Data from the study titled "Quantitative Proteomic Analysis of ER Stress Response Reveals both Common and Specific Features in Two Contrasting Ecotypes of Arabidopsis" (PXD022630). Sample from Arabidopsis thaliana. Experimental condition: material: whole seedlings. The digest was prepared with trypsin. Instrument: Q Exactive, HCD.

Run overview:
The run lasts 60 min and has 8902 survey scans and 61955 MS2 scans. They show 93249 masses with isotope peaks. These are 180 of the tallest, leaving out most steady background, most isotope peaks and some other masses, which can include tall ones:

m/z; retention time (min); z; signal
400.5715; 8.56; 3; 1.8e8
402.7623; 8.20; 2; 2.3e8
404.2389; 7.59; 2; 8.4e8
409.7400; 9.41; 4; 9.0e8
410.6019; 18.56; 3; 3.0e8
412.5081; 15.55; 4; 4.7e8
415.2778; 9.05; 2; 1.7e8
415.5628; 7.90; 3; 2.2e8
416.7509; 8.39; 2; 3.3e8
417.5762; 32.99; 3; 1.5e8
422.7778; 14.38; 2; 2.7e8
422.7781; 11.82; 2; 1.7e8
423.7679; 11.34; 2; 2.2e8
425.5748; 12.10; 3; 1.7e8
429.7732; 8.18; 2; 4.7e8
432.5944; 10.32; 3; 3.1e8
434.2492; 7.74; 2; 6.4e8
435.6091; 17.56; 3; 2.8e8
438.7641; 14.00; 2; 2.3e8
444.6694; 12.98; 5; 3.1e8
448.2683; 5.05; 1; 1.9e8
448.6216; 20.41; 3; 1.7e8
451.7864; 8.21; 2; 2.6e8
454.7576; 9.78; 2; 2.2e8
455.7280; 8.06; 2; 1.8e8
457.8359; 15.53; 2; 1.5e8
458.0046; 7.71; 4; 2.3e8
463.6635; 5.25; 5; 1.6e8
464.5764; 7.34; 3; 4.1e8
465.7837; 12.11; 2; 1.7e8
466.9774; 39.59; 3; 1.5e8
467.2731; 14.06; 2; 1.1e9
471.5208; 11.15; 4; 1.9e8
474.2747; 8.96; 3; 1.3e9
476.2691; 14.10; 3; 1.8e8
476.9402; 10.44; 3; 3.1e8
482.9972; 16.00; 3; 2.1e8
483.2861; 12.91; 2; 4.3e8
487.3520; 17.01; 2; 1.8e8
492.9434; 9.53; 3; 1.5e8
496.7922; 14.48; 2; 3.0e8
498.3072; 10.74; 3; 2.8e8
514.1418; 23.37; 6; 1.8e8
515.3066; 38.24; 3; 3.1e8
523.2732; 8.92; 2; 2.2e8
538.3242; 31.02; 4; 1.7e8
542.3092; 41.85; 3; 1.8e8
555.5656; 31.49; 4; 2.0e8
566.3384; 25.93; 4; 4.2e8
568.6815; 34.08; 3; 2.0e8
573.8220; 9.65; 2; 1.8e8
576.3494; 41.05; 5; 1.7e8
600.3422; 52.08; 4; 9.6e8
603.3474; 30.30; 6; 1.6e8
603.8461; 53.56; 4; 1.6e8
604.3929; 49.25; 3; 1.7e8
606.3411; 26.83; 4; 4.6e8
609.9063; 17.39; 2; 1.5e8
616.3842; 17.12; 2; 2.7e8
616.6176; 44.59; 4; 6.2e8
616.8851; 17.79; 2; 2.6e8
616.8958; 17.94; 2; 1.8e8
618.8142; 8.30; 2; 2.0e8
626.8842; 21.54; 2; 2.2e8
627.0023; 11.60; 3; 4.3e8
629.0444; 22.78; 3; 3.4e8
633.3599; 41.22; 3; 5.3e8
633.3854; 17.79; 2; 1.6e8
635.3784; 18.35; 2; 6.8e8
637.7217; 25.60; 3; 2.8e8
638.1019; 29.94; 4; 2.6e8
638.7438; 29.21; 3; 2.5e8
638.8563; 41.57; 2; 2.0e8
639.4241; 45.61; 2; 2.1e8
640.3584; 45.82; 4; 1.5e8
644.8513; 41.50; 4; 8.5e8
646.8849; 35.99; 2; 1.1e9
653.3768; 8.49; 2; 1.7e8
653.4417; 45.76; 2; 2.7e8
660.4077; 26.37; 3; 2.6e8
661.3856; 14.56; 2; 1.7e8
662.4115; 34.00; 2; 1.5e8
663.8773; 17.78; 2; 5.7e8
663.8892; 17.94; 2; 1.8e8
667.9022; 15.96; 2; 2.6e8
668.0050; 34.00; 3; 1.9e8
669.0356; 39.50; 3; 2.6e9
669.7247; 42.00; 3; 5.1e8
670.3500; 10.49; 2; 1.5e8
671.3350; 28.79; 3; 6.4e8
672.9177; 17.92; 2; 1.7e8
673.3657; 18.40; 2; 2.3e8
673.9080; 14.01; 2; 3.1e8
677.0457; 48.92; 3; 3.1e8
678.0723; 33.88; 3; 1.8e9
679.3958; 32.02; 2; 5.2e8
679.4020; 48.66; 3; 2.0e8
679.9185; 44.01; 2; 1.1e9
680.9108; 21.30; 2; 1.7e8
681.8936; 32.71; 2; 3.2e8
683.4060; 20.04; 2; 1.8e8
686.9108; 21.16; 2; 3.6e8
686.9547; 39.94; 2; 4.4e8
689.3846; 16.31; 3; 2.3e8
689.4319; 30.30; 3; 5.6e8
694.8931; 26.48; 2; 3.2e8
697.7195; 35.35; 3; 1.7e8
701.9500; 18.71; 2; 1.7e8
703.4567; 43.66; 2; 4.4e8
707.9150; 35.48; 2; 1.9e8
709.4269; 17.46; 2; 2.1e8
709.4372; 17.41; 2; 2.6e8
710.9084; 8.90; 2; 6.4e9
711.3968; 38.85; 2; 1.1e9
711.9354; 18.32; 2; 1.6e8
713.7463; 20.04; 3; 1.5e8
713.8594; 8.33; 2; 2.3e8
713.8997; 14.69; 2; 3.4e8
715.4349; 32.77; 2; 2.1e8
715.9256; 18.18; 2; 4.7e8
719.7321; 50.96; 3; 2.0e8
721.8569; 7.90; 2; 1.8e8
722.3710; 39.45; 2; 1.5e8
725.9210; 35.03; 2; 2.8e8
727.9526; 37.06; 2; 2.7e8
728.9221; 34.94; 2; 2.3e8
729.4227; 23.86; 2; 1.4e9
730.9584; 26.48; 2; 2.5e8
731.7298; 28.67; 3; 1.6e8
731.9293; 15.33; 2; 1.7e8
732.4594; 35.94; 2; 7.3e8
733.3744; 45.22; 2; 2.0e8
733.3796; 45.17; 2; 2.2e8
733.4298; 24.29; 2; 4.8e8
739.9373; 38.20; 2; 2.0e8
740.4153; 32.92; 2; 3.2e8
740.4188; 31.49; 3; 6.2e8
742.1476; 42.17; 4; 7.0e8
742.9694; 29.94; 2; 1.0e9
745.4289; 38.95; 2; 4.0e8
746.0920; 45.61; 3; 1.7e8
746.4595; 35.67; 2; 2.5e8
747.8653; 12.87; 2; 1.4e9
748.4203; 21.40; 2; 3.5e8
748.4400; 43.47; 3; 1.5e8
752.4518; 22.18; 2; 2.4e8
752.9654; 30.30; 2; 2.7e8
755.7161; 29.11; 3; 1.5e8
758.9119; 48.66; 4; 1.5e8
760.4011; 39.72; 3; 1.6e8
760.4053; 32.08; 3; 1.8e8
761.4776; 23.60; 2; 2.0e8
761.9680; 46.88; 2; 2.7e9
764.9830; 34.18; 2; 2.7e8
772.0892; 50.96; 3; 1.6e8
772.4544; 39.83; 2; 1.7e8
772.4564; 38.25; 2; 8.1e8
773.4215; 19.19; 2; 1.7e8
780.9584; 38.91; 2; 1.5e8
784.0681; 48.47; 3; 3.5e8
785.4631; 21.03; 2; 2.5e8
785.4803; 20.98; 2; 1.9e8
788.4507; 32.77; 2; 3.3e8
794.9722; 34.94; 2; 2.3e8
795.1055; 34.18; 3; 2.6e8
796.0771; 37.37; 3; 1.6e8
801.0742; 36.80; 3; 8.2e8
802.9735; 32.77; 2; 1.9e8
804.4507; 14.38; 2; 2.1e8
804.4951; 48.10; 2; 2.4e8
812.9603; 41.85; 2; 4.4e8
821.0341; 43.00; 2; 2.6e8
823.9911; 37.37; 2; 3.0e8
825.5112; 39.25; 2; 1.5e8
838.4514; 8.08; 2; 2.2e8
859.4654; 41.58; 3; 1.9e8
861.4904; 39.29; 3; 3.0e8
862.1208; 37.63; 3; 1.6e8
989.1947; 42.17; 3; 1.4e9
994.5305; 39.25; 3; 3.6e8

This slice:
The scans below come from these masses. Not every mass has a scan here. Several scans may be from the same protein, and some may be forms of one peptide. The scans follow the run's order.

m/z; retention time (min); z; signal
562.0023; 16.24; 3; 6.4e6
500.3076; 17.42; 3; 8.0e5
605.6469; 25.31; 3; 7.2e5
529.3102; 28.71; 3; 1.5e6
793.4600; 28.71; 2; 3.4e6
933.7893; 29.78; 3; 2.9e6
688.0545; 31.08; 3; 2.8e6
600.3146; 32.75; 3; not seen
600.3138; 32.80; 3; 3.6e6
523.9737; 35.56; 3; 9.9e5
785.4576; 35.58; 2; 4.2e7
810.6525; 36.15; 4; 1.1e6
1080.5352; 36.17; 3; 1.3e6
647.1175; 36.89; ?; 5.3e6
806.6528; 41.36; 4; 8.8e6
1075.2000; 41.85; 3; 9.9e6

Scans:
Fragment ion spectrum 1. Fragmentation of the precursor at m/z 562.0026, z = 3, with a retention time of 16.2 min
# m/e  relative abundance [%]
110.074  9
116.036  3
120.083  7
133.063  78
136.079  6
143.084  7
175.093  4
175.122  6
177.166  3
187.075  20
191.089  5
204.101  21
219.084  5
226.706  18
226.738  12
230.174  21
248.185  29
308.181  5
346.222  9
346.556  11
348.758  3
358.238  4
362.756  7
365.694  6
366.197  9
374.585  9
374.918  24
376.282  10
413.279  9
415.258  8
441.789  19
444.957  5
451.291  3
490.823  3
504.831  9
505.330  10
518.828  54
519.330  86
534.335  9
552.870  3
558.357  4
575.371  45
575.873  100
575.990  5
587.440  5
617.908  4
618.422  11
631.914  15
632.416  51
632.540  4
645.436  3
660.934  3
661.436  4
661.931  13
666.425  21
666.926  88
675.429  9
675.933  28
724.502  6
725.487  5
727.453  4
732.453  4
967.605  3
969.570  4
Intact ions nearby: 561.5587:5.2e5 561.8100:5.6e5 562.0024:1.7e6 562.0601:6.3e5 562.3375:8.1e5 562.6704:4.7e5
Interpreted peaks: y1 (133.063), y2 (204.101), b1 (587.440), b2 (724.502), b2²⁺ (362.756), b3²⁺ (413.279), b4²⁺ (441.789), b6²⁺ (518.828), b7²⁺ (575.371), b8²⁺ (631.914), b9²⁺ (675.429), y1-NH3 (116.036), y2-NH3 (187.075), b9-H2O²⁺ (666.425), SM-CO internal (191.089), SM internal (219.084), Imm-H (110.074), cleaved tag (230.174)
Assignment: (+229.16)-K(+229.16)HTGPGILSMAN [medium]; or (+229.16)-K(+229.16)HTGPGLLSMAN [very low]
Mass alone cannot separate the I and L versions.

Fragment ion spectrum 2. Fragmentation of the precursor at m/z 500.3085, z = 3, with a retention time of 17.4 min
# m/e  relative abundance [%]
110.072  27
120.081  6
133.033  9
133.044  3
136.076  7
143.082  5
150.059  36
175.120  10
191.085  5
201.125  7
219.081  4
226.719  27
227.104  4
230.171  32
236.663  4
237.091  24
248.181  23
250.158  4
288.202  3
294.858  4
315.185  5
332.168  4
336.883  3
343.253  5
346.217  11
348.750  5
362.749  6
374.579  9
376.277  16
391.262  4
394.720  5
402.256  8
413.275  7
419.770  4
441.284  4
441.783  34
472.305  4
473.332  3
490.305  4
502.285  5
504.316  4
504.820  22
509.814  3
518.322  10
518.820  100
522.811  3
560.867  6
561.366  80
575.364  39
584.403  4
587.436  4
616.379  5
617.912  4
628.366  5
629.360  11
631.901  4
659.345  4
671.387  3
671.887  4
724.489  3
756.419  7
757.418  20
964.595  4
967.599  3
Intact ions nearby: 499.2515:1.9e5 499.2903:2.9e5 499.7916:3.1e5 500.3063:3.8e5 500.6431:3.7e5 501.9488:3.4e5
Interpreted peaks: y1 (150.059), y2 (237.091), b1 (587.436), b2 (724.489), b2²⁺ (362.749), b3²⁺ (413.275), b4²⁺ (441.783), b5²⁺ (490.305), b6²⁺ (518.820), b7²⁺ (575.364), b8²⁺ (631.901), y2-H2O (219.081), y3-H2O (332.168), b6-H2O²⁺ (509.814), LS internal (201.125), Imm-H (110.072), cleaved tag (230.171)
Assignment: (+229.16)-K(+229.16)HTGPGILSM [medium]; or (+229.16)-K(+229.16)HTGPGLLSM [very low]
Mass alone cannot separate the I and L versions.

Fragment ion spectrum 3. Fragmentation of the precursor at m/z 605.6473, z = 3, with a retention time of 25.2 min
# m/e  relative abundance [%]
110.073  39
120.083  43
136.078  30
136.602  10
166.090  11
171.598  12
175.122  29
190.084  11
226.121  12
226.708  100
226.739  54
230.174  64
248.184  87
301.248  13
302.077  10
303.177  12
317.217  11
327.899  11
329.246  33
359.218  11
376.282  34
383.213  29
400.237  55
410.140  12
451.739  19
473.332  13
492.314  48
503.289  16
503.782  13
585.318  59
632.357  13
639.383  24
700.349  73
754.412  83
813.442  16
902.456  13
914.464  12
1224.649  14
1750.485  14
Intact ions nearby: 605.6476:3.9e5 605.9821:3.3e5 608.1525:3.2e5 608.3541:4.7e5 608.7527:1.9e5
Interpreted peaks: y1 (175.122), y3 (303.177), y4 (400.237), y6 (585.318), y7 (700.349), y8 (813.442), b1 (329.246), b2 (492.314), b3 (639.383), b4 (754.412), y4-NH3 (383.213), a1 (301.248), QP internal (226.121), FDM(+15.99) internal (410.140), Imm-F (120.083), Imm-Y (136.078), cleaved tag (230.174)
Assignment: (+229.16)-VYFDM(+15.99)TIDGQPAGR [high]

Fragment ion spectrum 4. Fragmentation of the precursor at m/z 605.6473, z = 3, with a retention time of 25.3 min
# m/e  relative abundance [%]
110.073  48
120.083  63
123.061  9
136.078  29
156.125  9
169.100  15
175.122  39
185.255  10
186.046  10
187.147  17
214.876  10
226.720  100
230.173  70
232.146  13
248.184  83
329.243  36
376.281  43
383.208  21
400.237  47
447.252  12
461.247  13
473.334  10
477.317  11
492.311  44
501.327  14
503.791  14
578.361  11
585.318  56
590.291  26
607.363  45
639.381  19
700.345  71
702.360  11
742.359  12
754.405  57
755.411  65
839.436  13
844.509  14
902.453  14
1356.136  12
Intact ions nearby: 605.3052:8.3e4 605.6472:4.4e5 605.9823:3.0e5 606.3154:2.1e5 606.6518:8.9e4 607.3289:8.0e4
The same precursor as scan 3 and at about the same time. Recurring here: that scan's b1, b2, b3, b4, y1, y4, y6 and y7.
Interpreted peaks: y1 (175.122), y2 (232.146), y4 (400.237), y6 (585.318), y7 (700.345), b1 (329.243), b2 (492.311), b3 (639.381), b4 (754.405), y4-NH3 (383.208), PA internal (169.100), Imm-F (120.083), Imm-Y (136.078), cleaved tag (230.173)
Assignment: (+229.16)-VYFDM(+15.99)TIDGQPAGR [high]

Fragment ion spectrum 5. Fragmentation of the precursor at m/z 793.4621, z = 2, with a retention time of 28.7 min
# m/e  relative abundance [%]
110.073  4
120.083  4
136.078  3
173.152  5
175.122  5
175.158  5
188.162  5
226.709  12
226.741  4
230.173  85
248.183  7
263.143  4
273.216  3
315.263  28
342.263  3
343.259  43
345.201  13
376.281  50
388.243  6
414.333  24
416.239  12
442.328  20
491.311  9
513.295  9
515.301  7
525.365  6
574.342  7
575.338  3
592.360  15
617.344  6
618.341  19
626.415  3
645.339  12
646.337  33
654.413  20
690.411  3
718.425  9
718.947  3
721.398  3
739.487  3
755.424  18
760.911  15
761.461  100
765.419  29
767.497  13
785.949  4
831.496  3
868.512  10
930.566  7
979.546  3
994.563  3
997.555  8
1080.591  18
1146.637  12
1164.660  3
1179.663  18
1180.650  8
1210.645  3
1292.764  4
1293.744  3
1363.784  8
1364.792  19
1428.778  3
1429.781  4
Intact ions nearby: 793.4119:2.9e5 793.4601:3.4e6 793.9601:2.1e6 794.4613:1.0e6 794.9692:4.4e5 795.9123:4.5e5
Interpreted peaks: y1 (376.281), y2 (491.311), y3 (592.360), y4 (755.424), y5 (868.512), y6 (997.555), b1 (343.259), b2 (442.328), b5 (831.496), b6 (994.563), b8 (1210.645), y3-H2O (574.342), y3-NH3 (575.338), y6-H2O (979.546), y7-CH4SO (1080.591), y8-CH4SO (1179.663), b3-CH4SO (525.365), b4-CH4SO (654.413), b5-CH4SO (767.497), b6-CH4SO (930.566), b8-CH4SO (1146.637), a1 (315.263), a2 (414.333), prec-CH4SO²⁺ (761.461), Imm-Y (136.078), cleaved tag (230.173), y8-CH4SO isotope (1180.650)
Assignment: (+229.16)-IVM(+15.99)ELYTDK(+229.16) [high]

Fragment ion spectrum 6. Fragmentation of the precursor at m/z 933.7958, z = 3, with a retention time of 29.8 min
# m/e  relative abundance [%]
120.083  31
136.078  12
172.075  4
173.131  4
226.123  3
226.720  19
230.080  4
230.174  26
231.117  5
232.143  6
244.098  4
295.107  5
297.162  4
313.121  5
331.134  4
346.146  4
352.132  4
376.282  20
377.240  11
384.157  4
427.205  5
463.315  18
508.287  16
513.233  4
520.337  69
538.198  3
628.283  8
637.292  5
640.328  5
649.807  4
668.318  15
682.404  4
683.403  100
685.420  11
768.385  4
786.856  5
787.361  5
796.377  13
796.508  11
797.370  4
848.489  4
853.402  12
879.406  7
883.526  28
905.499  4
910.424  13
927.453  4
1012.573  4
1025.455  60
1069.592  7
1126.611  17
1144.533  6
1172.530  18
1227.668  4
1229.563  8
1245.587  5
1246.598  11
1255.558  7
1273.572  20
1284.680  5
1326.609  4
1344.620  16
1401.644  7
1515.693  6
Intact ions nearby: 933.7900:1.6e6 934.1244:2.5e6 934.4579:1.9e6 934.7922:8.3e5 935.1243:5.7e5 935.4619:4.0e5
Interpreted peaks: y1 (376.282), y2 (463.315), y3 (520.337), y4 (683.403), y6 (883.526), y7 (1012.573), y8 (1069.592), y9 (1126.611), y10 (1227.668), y11 (1284.680), b1 (377.240), b2 (508.287), b3 (668.318), b4 (796.377), b5 (853.402), b6 (910.424), b7 (1025.455), b8 (1172.530), b9 (1273.572), b10 (1344.620), b11 (1401.644), b12 (1515.693), b9-H2O (1255.558), b10-H2O (1326.609), a3 (640.328), a4 (768.385), a8 (1144.533), a9 (1245.587), GN internal (172.075), GGD internal (230.080), GGE internal (244.098), GGES internal (331.134), Imm-F (120.083), Imm-Y (136.078), cleaved tag (230.174), b4 isotope (797.370)
Assignment: (+229.16)-FMC(+57.02)QGGDFTAGNGTGGESIYGSK(+229.16) [high]

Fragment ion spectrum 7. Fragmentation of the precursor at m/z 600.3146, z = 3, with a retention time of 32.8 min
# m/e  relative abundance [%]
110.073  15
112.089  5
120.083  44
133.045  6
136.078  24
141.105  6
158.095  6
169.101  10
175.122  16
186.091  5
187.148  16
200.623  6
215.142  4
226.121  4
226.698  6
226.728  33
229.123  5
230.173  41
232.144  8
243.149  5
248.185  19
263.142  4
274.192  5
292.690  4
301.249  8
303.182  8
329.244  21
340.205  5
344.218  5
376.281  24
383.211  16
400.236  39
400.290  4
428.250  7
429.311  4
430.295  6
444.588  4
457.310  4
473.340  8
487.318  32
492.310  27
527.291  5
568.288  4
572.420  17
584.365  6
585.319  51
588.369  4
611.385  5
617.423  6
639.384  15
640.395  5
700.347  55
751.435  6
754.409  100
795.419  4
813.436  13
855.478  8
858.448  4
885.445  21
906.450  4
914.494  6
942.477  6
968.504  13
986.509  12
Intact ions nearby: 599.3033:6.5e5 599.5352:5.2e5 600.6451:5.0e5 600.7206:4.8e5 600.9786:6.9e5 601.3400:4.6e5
Compared with scan 3, the neutral mass is about 16.00 Da lighter. Recurring here: scan 3's b3, b4, y1, y3, y4, y6, y7 and y8.
Interpreted peaks: y1 (175.122), y2 (232.144), y3 (303.182), y4 (400.236), y4²⁺ (200.623), y6 (585.319), y7 (700.347), y8 (813.436), y9 (914.494), b1 (329.244), b2 (492.310), b3 (639.384), b4 (754.409), b5 (885.445), b6 (986.509), y1-NH3 (158.095), y4-NH3 (383.211), y6-NH3 (568.288), y8-H2O (795.419), a1 (301.249), a3 (611.385), PA-CO internal (141.105), PA internal (169.101), GQ internal (186.091), TI-CO internal (187.148), TI internal (215.142), QP internal (226.121), ID internal (229.123), Imm-R-NH3 (112.089), Imm-F (120.083), Imm-Y (136.078), cleaved tag (230.173), b3 isotope (640.395)
Assignment: (+229.16)-VYFDMTIDGQPAGR [high]

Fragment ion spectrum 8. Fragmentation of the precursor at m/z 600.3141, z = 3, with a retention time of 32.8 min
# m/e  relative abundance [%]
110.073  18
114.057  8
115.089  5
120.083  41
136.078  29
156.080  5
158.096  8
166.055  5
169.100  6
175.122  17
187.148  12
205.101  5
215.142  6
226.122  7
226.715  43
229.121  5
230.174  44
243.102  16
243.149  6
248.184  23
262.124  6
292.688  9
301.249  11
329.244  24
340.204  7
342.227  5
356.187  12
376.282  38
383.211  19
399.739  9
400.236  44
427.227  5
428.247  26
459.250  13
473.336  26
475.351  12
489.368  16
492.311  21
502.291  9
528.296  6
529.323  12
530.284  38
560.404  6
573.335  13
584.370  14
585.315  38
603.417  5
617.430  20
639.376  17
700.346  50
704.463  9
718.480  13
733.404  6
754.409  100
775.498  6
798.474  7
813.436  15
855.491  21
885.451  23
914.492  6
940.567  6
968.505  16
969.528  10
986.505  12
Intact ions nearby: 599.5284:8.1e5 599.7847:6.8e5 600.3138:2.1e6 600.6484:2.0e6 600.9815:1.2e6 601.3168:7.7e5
The same precursor as scan 7 and at about the same time. Recurring here: scan 7's b5, b6, y1, y4, y6, y7, y8 and y9.
Interpreted peaks: y1 (175.122), y4 (400.236), y5 (528.296), y6 (585.315), y7 (700.346), y8 (813.436), y9 (914.492), b1 (329.244), b2 (492.311), b3 (639.376), b4 (754.409), b5 (885.451), b6 (986.505), y1-NH3 (158.096), y4-NH3 (383.211), a1 (301.249), PA internal (169.100), TI-CO internal (187.148), TI internal (215.142), QP internal (226.122), ID internal (229.121), Imm-F (120.083), Imm-Y (136.078), cleaved tag (230.174)
Assignment: (+229.16)-VYFDMTIDGQPAGR [high]

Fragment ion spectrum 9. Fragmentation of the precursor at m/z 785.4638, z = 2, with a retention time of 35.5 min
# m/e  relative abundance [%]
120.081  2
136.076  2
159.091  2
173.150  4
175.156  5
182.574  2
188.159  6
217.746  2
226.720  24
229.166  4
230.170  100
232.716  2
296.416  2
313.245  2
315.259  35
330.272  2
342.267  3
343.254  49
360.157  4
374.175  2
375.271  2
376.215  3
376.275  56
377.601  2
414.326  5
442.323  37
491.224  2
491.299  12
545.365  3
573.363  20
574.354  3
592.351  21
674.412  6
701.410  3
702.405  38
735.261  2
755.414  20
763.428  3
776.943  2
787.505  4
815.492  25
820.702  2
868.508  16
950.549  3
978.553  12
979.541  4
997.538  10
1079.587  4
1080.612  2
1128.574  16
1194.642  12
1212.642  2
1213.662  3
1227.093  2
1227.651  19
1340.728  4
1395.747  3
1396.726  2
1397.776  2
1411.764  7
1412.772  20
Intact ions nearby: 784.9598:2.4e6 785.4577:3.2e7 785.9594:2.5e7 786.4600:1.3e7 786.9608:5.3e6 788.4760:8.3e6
Relative to scan 5, this peptide measures about 16.00 Da lighter. Shared peaks include scan 5's b1, b2, y1, y2, y3, y4 and y6. Shifted by that mass: that scan's b5 to 815.492, b6 to 978.553.
Interpreted peaks: y1 (376.275), y2 (491.299), y3 (592.351), y4 (755.414), y6 (997.538), y7 (1128.574), y8 (1227.651), b1 (343.254), b2 (442.323), b3 (573.363), b4 (702.405), b5 (815.492), b6 (978.553), a1 (315.259), a2 (414.326), a3 (545.365), a4 (674.412), a5 (787.505), a6 (950.549), prec-NH3²⁺ (776.943), VME internal (360.157), MEL internal (374.175), Imm-Y (136.076), cleaved tag (230.170), b6 isotope (979.541)
Assignment: (+229.16)-IVMELYTDK(+229.16) [high]

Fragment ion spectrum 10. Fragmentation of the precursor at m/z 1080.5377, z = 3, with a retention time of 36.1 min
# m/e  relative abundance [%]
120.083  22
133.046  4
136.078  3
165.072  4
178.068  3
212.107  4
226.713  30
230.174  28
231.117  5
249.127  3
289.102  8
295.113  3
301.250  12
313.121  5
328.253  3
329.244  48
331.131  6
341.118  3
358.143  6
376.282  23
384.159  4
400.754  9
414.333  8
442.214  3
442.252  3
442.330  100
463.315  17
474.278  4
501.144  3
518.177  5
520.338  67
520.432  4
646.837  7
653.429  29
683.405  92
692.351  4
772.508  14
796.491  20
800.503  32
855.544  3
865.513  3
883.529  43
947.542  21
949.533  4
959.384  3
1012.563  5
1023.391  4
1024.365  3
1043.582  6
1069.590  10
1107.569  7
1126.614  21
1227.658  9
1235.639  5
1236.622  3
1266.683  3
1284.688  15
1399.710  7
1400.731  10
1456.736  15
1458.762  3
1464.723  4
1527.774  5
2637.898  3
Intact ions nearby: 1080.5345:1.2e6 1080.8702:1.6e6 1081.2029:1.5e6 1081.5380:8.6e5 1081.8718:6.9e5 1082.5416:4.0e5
Against scan 6, the neutral mass is about 440.23 Da heavier. The peaks in common include scan 6's y3, y4, y6, y7, y8, y9, y10 and y11.
Interpreted peaks: y1 (376.282), y2 (463.315), y3 (520.338), y4 (683.405), y5 (796.491), y6 (883.529), y7 (1012.563), y8 (1069.590), y9 (1126.614), y10 (1227.658), y11 (1284.688), y12 (1399.710), y13 (1456.736), y14 (1527.774), b1 (329.244), b2 (442.330), b4 (653.429), b5 (800.503), b6 (947.542), b7 (1107.569), b8 (1235.639), y6-H2O (865.513), y11-H2O (1266.683), b7-CH4SO (1043.582), a1 (301.250), a2 (414.333), a5 (772.508), PN internal (212.107), FT-H2O internal (231.117), FT internal (249.127), C(+57.02)Q internal (289.102), FM(+15.99) internal (295.113), GN(+0.98)GT internal (331.131), QGGD internal (358.143), Imm-F (120.083), Imm-C(cam) (133.046), Imm-Y (136.078), cleaved tag (230.174), b8 isotope (1236.622), y12 isotope (1400.731)
Assignment: (+229.16)-VIPNFM(+15.99)C(+57.02)QGGDFTAGN(+0.98)GTGGESIYGSK(+229.16) [high]

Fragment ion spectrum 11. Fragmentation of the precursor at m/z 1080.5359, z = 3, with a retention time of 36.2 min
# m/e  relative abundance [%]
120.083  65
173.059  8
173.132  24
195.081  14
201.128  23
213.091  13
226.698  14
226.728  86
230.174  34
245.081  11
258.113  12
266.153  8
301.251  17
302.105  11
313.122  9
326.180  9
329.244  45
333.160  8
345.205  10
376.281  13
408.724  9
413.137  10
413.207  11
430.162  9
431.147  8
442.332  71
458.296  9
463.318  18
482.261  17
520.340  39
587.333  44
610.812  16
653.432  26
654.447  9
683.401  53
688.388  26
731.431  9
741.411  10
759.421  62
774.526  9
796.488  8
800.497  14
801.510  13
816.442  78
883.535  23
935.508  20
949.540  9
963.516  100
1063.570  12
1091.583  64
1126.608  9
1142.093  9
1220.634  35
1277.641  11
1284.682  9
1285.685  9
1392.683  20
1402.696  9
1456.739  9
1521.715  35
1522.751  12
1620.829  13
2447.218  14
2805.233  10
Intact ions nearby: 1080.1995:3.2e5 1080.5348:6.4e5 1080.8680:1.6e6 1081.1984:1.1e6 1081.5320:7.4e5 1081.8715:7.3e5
Same precursor as scan 10 and at about the same time. Shared peaks include scan 10's y2, y3, y4, y5, y6, y9, y11 and y13.
Interpreted peaks: y1 (376.281), y2 (463.318), y3 (520.340), y4 (683.401), y5 (796.488), y6 (883.535), y9 (1126.608), y11 (1284.682), y13 (1456.739), b1 (329.244), b2 (442.332), b4 (653.432), b5 (800.497), b10-CH4SO (1285.685), a1 (301.251), Imm-F (120.083), cleaved tag (230.174), b4 isotope (654.447), b5 isotope (801.510)
Assignment: (+229.16)-VIPNFM(+15.99)C(+57.02)QGGDFTAGN(+0.98)GTGGESIYGSK(+229.16) [fairly high]

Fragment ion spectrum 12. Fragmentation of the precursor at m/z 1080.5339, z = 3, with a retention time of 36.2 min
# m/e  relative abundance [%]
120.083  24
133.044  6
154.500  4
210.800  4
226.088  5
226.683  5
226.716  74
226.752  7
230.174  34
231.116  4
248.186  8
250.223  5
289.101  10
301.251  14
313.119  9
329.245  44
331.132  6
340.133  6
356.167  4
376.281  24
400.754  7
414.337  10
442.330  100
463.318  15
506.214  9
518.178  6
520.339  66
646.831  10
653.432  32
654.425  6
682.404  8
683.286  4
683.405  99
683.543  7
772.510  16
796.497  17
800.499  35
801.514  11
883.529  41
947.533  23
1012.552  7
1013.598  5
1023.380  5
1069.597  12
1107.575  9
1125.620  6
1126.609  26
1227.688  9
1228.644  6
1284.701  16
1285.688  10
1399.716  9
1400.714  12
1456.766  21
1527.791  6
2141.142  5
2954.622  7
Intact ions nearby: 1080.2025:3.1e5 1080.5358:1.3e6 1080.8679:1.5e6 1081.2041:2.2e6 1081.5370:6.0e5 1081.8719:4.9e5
Same precursor as scan 11 and at about the same time. Recurring here: scan 11's y2, y3, y4, y5, y6, y9, y11 and y13.
Interpreted peaks: y1 (376.281), y2 (463.318), y3 (520.339), y4 (683.405), y5 (796.497), y6 (883.529), y7 (1012.552), y8 (1069.597), y9 (1126.609), y10 (1227.688), y11 (1284.701), y12 (1399.716), y13 (1456.766), y14 (1527.791), b1 (329.245), b2 (442.330), b4 (653.432), b5 (800.499), b6 (947.533), b7 (1107.575), b9-CH4SO (1228.644), b10-CH4SO (1285.688), b11-CH4SO (1400.714), a1 (301.251), a2 (414.337), a5 (772.510), C(+57.02)Q internal (289.101), GN(+0.98)GT internal (331.132), PNFM(+15.99) internal (506.214), Imm-F (120.083), Imm-C(cam) (133.044), cleaved tag (230.174), b4 isotope (654.425), b5 isotope (801.514)
Assignment: (+229.16)-VIPNFM(+15.99)C(+57.02)QGGDFTAGN(+0.98)GTGGESIYGSK(+229.16) [fairly high]

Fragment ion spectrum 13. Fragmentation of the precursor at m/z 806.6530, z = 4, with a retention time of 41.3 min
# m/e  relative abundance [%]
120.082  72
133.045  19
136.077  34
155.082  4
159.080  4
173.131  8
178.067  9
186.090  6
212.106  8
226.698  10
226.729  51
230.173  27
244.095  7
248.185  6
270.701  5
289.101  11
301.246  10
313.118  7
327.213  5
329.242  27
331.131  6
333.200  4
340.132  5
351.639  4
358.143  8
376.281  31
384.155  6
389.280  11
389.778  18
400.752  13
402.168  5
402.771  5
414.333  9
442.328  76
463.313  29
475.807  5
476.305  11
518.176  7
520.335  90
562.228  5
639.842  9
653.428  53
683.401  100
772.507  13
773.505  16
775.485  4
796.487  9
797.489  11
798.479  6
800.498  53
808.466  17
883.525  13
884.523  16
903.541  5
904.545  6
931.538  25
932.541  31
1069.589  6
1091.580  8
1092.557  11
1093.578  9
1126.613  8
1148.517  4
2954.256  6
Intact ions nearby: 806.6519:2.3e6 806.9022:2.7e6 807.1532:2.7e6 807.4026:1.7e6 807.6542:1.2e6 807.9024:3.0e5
Compared with scan 12, the neutral mass is about 16.00 Da lighter. The peaks in common include scan 12's y1, y2, y3, y4, y5, y6, y8 and y9. Shifted by that mass: scan 12's b6 to 931.538, b7 to 1091.580.
Interpreted peaks: y1 (376.281), y2 (463.313), y3 (520.335), y4 (683.401), y5 (796.487), y6 (883.525), y8 (1069.589), y9 (1126.613), b1 (329.242), b2 (442.328), b4 (653.428), b5 (800.498), b6 (931.538), b7 (1091.580), y4-H2O²⁺ (333.200), a1 (301.246), a2 (414.333), a5 (772.507), a6 (903.541), GT internal (159.080), QG internal (186.090), PN internal (212.106), AGN(+0.98) internal (244.095), C(+57.02)Q internal (289.101), GN(+0.98)GT internal (331.131), QGGD internal (358.143), Imm-F (120.082), Imm-C(cam) (133.045), Imm-Y (136.077), cleaved tag (230.173), a6 isotope (904.545)
Assignment: (+229.16)-VIPNFMC(+57.02)QGGDFTAGN(+0.98)GTGGESIYGSK(+229.16) [medium]; or (+229.16)-VIPNFMC(+57.02)QGGDFTAGNGTGGESIYGSK(+229.16) via the M+1 peak [very low]
The extra dalton could be deamidation or an isotope peak.

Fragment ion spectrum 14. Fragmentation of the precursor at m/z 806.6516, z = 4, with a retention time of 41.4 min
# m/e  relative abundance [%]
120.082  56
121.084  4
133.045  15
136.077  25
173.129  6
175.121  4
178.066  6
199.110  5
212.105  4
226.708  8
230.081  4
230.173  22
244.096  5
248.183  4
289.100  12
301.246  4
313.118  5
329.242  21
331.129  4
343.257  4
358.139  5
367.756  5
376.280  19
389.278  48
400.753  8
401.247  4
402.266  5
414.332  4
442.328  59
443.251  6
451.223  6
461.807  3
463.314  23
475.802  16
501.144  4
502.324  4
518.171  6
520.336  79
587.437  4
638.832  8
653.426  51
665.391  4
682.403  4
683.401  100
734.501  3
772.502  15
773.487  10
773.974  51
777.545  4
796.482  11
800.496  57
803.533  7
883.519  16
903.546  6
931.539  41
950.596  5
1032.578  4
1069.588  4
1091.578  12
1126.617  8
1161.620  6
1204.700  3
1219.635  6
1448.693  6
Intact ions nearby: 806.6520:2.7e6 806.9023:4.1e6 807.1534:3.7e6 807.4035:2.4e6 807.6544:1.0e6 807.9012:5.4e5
Compared with scan 12, this peptide measures about 16.00 Da lighter. Recurring here: scan 12's y1, y2, y3, y4, y5, y6, y8 and y9. Moved by the same mass: that scan's b6 to 931.539, b7 to 1091.578.
Interpreted peaks: y1 (376.280), y2 (463.314), y3 (520.336), y4 (683.401), y5 (796.482), y6 (883.519), y8 (1069.588), y9 (1126.617), b1 (329.242), b2 (442.328), b4 (653.426), b5 (800.496), b6 (931.539), b7 (1091.578), b8 (1219.635), b11 (1448.693), y3-H2O (502.324), y4-H2O (665.391), a1 (301.246), a2 (414.332), a5 (772.502), a6 (903.546), PN internal (212.105), GGD internal (230.081), AGN(+0.98) internal (244.096), C(+57.02)Q internal (289.100), GN(+0.98)GT internal (331.129), QGGD internal (358.139), Imm-F (120.082), Imm-C(cam) (133.045), Imm-Y (136.077), cleaved tag (230.173), Imm-F isotope (121.084)
Assignment: (+229.16)-VIPNFMC(+57.02)QGGDFTAGN(+0.98)GTGGESIYGSK(+229.16) [fairly high]

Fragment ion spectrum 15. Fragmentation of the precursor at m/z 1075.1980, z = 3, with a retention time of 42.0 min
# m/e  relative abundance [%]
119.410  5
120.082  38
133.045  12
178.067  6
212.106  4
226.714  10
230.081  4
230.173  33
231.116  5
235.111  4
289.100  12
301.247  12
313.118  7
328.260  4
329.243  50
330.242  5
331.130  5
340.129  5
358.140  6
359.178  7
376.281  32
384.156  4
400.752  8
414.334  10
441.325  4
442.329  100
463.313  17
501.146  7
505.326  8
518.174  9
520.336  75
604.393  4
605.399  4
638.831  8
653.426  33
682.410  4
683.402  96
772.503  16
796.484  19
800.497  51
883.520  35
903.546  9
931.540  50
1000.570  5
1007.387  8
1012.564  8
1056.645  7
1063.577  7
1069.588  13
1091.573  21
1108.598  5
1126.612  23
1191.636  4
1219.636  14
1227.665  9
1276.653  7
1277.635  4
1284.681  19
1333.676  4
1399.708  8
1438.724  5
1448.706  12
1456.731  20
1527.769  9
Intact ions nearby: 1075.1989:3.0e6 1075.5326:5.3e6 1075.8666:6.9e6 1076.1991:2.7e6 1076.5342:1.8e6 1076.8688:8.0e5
The same neutral mass as scan 14, in a different charge state. Recurring here: scan 14's y1, y2, y3, y4, y5, y6, y8 and y9.
Interpreted peaks: y1 (376.281), y2 (463.313), y3 (520.336), y4 (683.402), y5 (796.484), y6 (883.520), y7 (1012.564), y8 (1069.588), y9 (1126.612), y10 (1227.665), y11 (1284.681), y12 (1399.708), y13 (1456.731), y14 (1527.769), b1 (329.243), b2 (442.329), b4 (653.426), b5 (800.497), b6 (931.540), b7 (1091.573), b8 (1219.636), b9 (1276.653), b10 (1333.676), b11 (1448.706), y9-H2O (1108.598), y13-H2O (1438.724), a1 (301.247), a2 (414.334), a5 (772.503), a6 (903.546), a7 (1063.577), a8 (1191.636), PN internal (212.106), GGD internal (230.081), C(+57.02)Q internal (289.100), GN(+0.98)GT internal (331.130), QGGD internal (358.140), PNF internal (359.178), Imm-F (120.082), Imm-C(cam) (133.045), cleaved tag (230.173), b1 isotope (330.242), b9 isotope (1277.635)
Assignment: (+229.16)-VIPNFMC(+57.02)QGGDFTAGN(+0.98)GTGGESIYGSK(+229.16) [fairly high]

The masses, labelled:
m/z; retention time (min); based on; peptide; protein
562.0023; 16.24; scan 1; (+229.16)-K(+229.16)HTGPGILSMAN (I or L uncertain); CYP18-3 (or a close relative)
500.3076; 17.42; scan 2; (+229.16)-K(+229.16)HTGPGILSM (I or L uncertain); CYP18-3 (or a close relative)
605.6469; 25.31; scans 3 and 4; (+229.16)-VYFDM(+15.99)TIDGQPAGR; CYP18-3
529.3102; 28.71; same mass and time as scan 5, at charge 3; (+229.16)-IVM(+15.99)ELYTDK(+229.16); CYP18-3 (or a close relative)
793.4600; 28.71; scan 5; (+229.16)-IVM(+15.99)ELYTDK(+229.16); CYP18-3 (or a close relative)
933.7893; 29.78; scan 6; (+229.16)-FMC(+57.02)QGGDFTAGNGTGGESIYGSK(+229.16); CYP18-3 (or a close relative)
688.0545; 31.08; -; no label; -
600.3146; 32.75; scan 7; (+229.16)-VYFDMTIDGQPAGR; CYP18-3
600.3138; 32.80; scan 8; (+229.16)-VYFDMTIDGQPAGR; CYP18-3
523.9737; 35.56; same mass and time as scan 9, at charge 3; (+229.16)-IVMELYTDK(+229.16); CYP18-3 (or a close relative)
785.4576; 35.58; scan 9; (+229.16)-IVMELYTDK(+229.16); CYP18-3 (or a close relative)
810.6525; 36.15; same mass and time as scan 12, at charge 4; (+229.16)-VIPNFM(+15.99)C(+57.02)QGGDFTAGN(+0.98)GTGGESIYGSK(+229.16); CYP18-3
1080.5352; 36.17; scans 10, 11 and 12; (+229.16)-VIPNFM(+15.99)C(+57.02)QGGDFTAGN(+0.98)GTGGESIYGSK(+229.16); CYP18-3
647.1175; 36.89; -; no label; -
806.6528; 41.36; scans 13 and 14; (+229.16)-VIPNFMC(+57.02)QGGDFTAGN(+0.98)GTGGESIYGSK(+229.16); CYP18-3
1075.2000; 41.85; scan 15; (+229.16)-VIPNFMC(+57.02)QGGDFTAGN(+0.98)GTGGESIYGSK(+229.16); CYP18-3

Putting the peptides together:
- Scans 1, 2, 3, 4, 5, 6, 7, 8, 9, 10, 11, 12, 13, 14 and 15: 6 peptides of Peptidyl-prolyl cis-trans isomerase CYP18-3 (CYP18-3, P34790). These scans cover residues 6-28, 63-89 and 98-109 of its 172 residues. 4 of the peptides could also come from a close relative.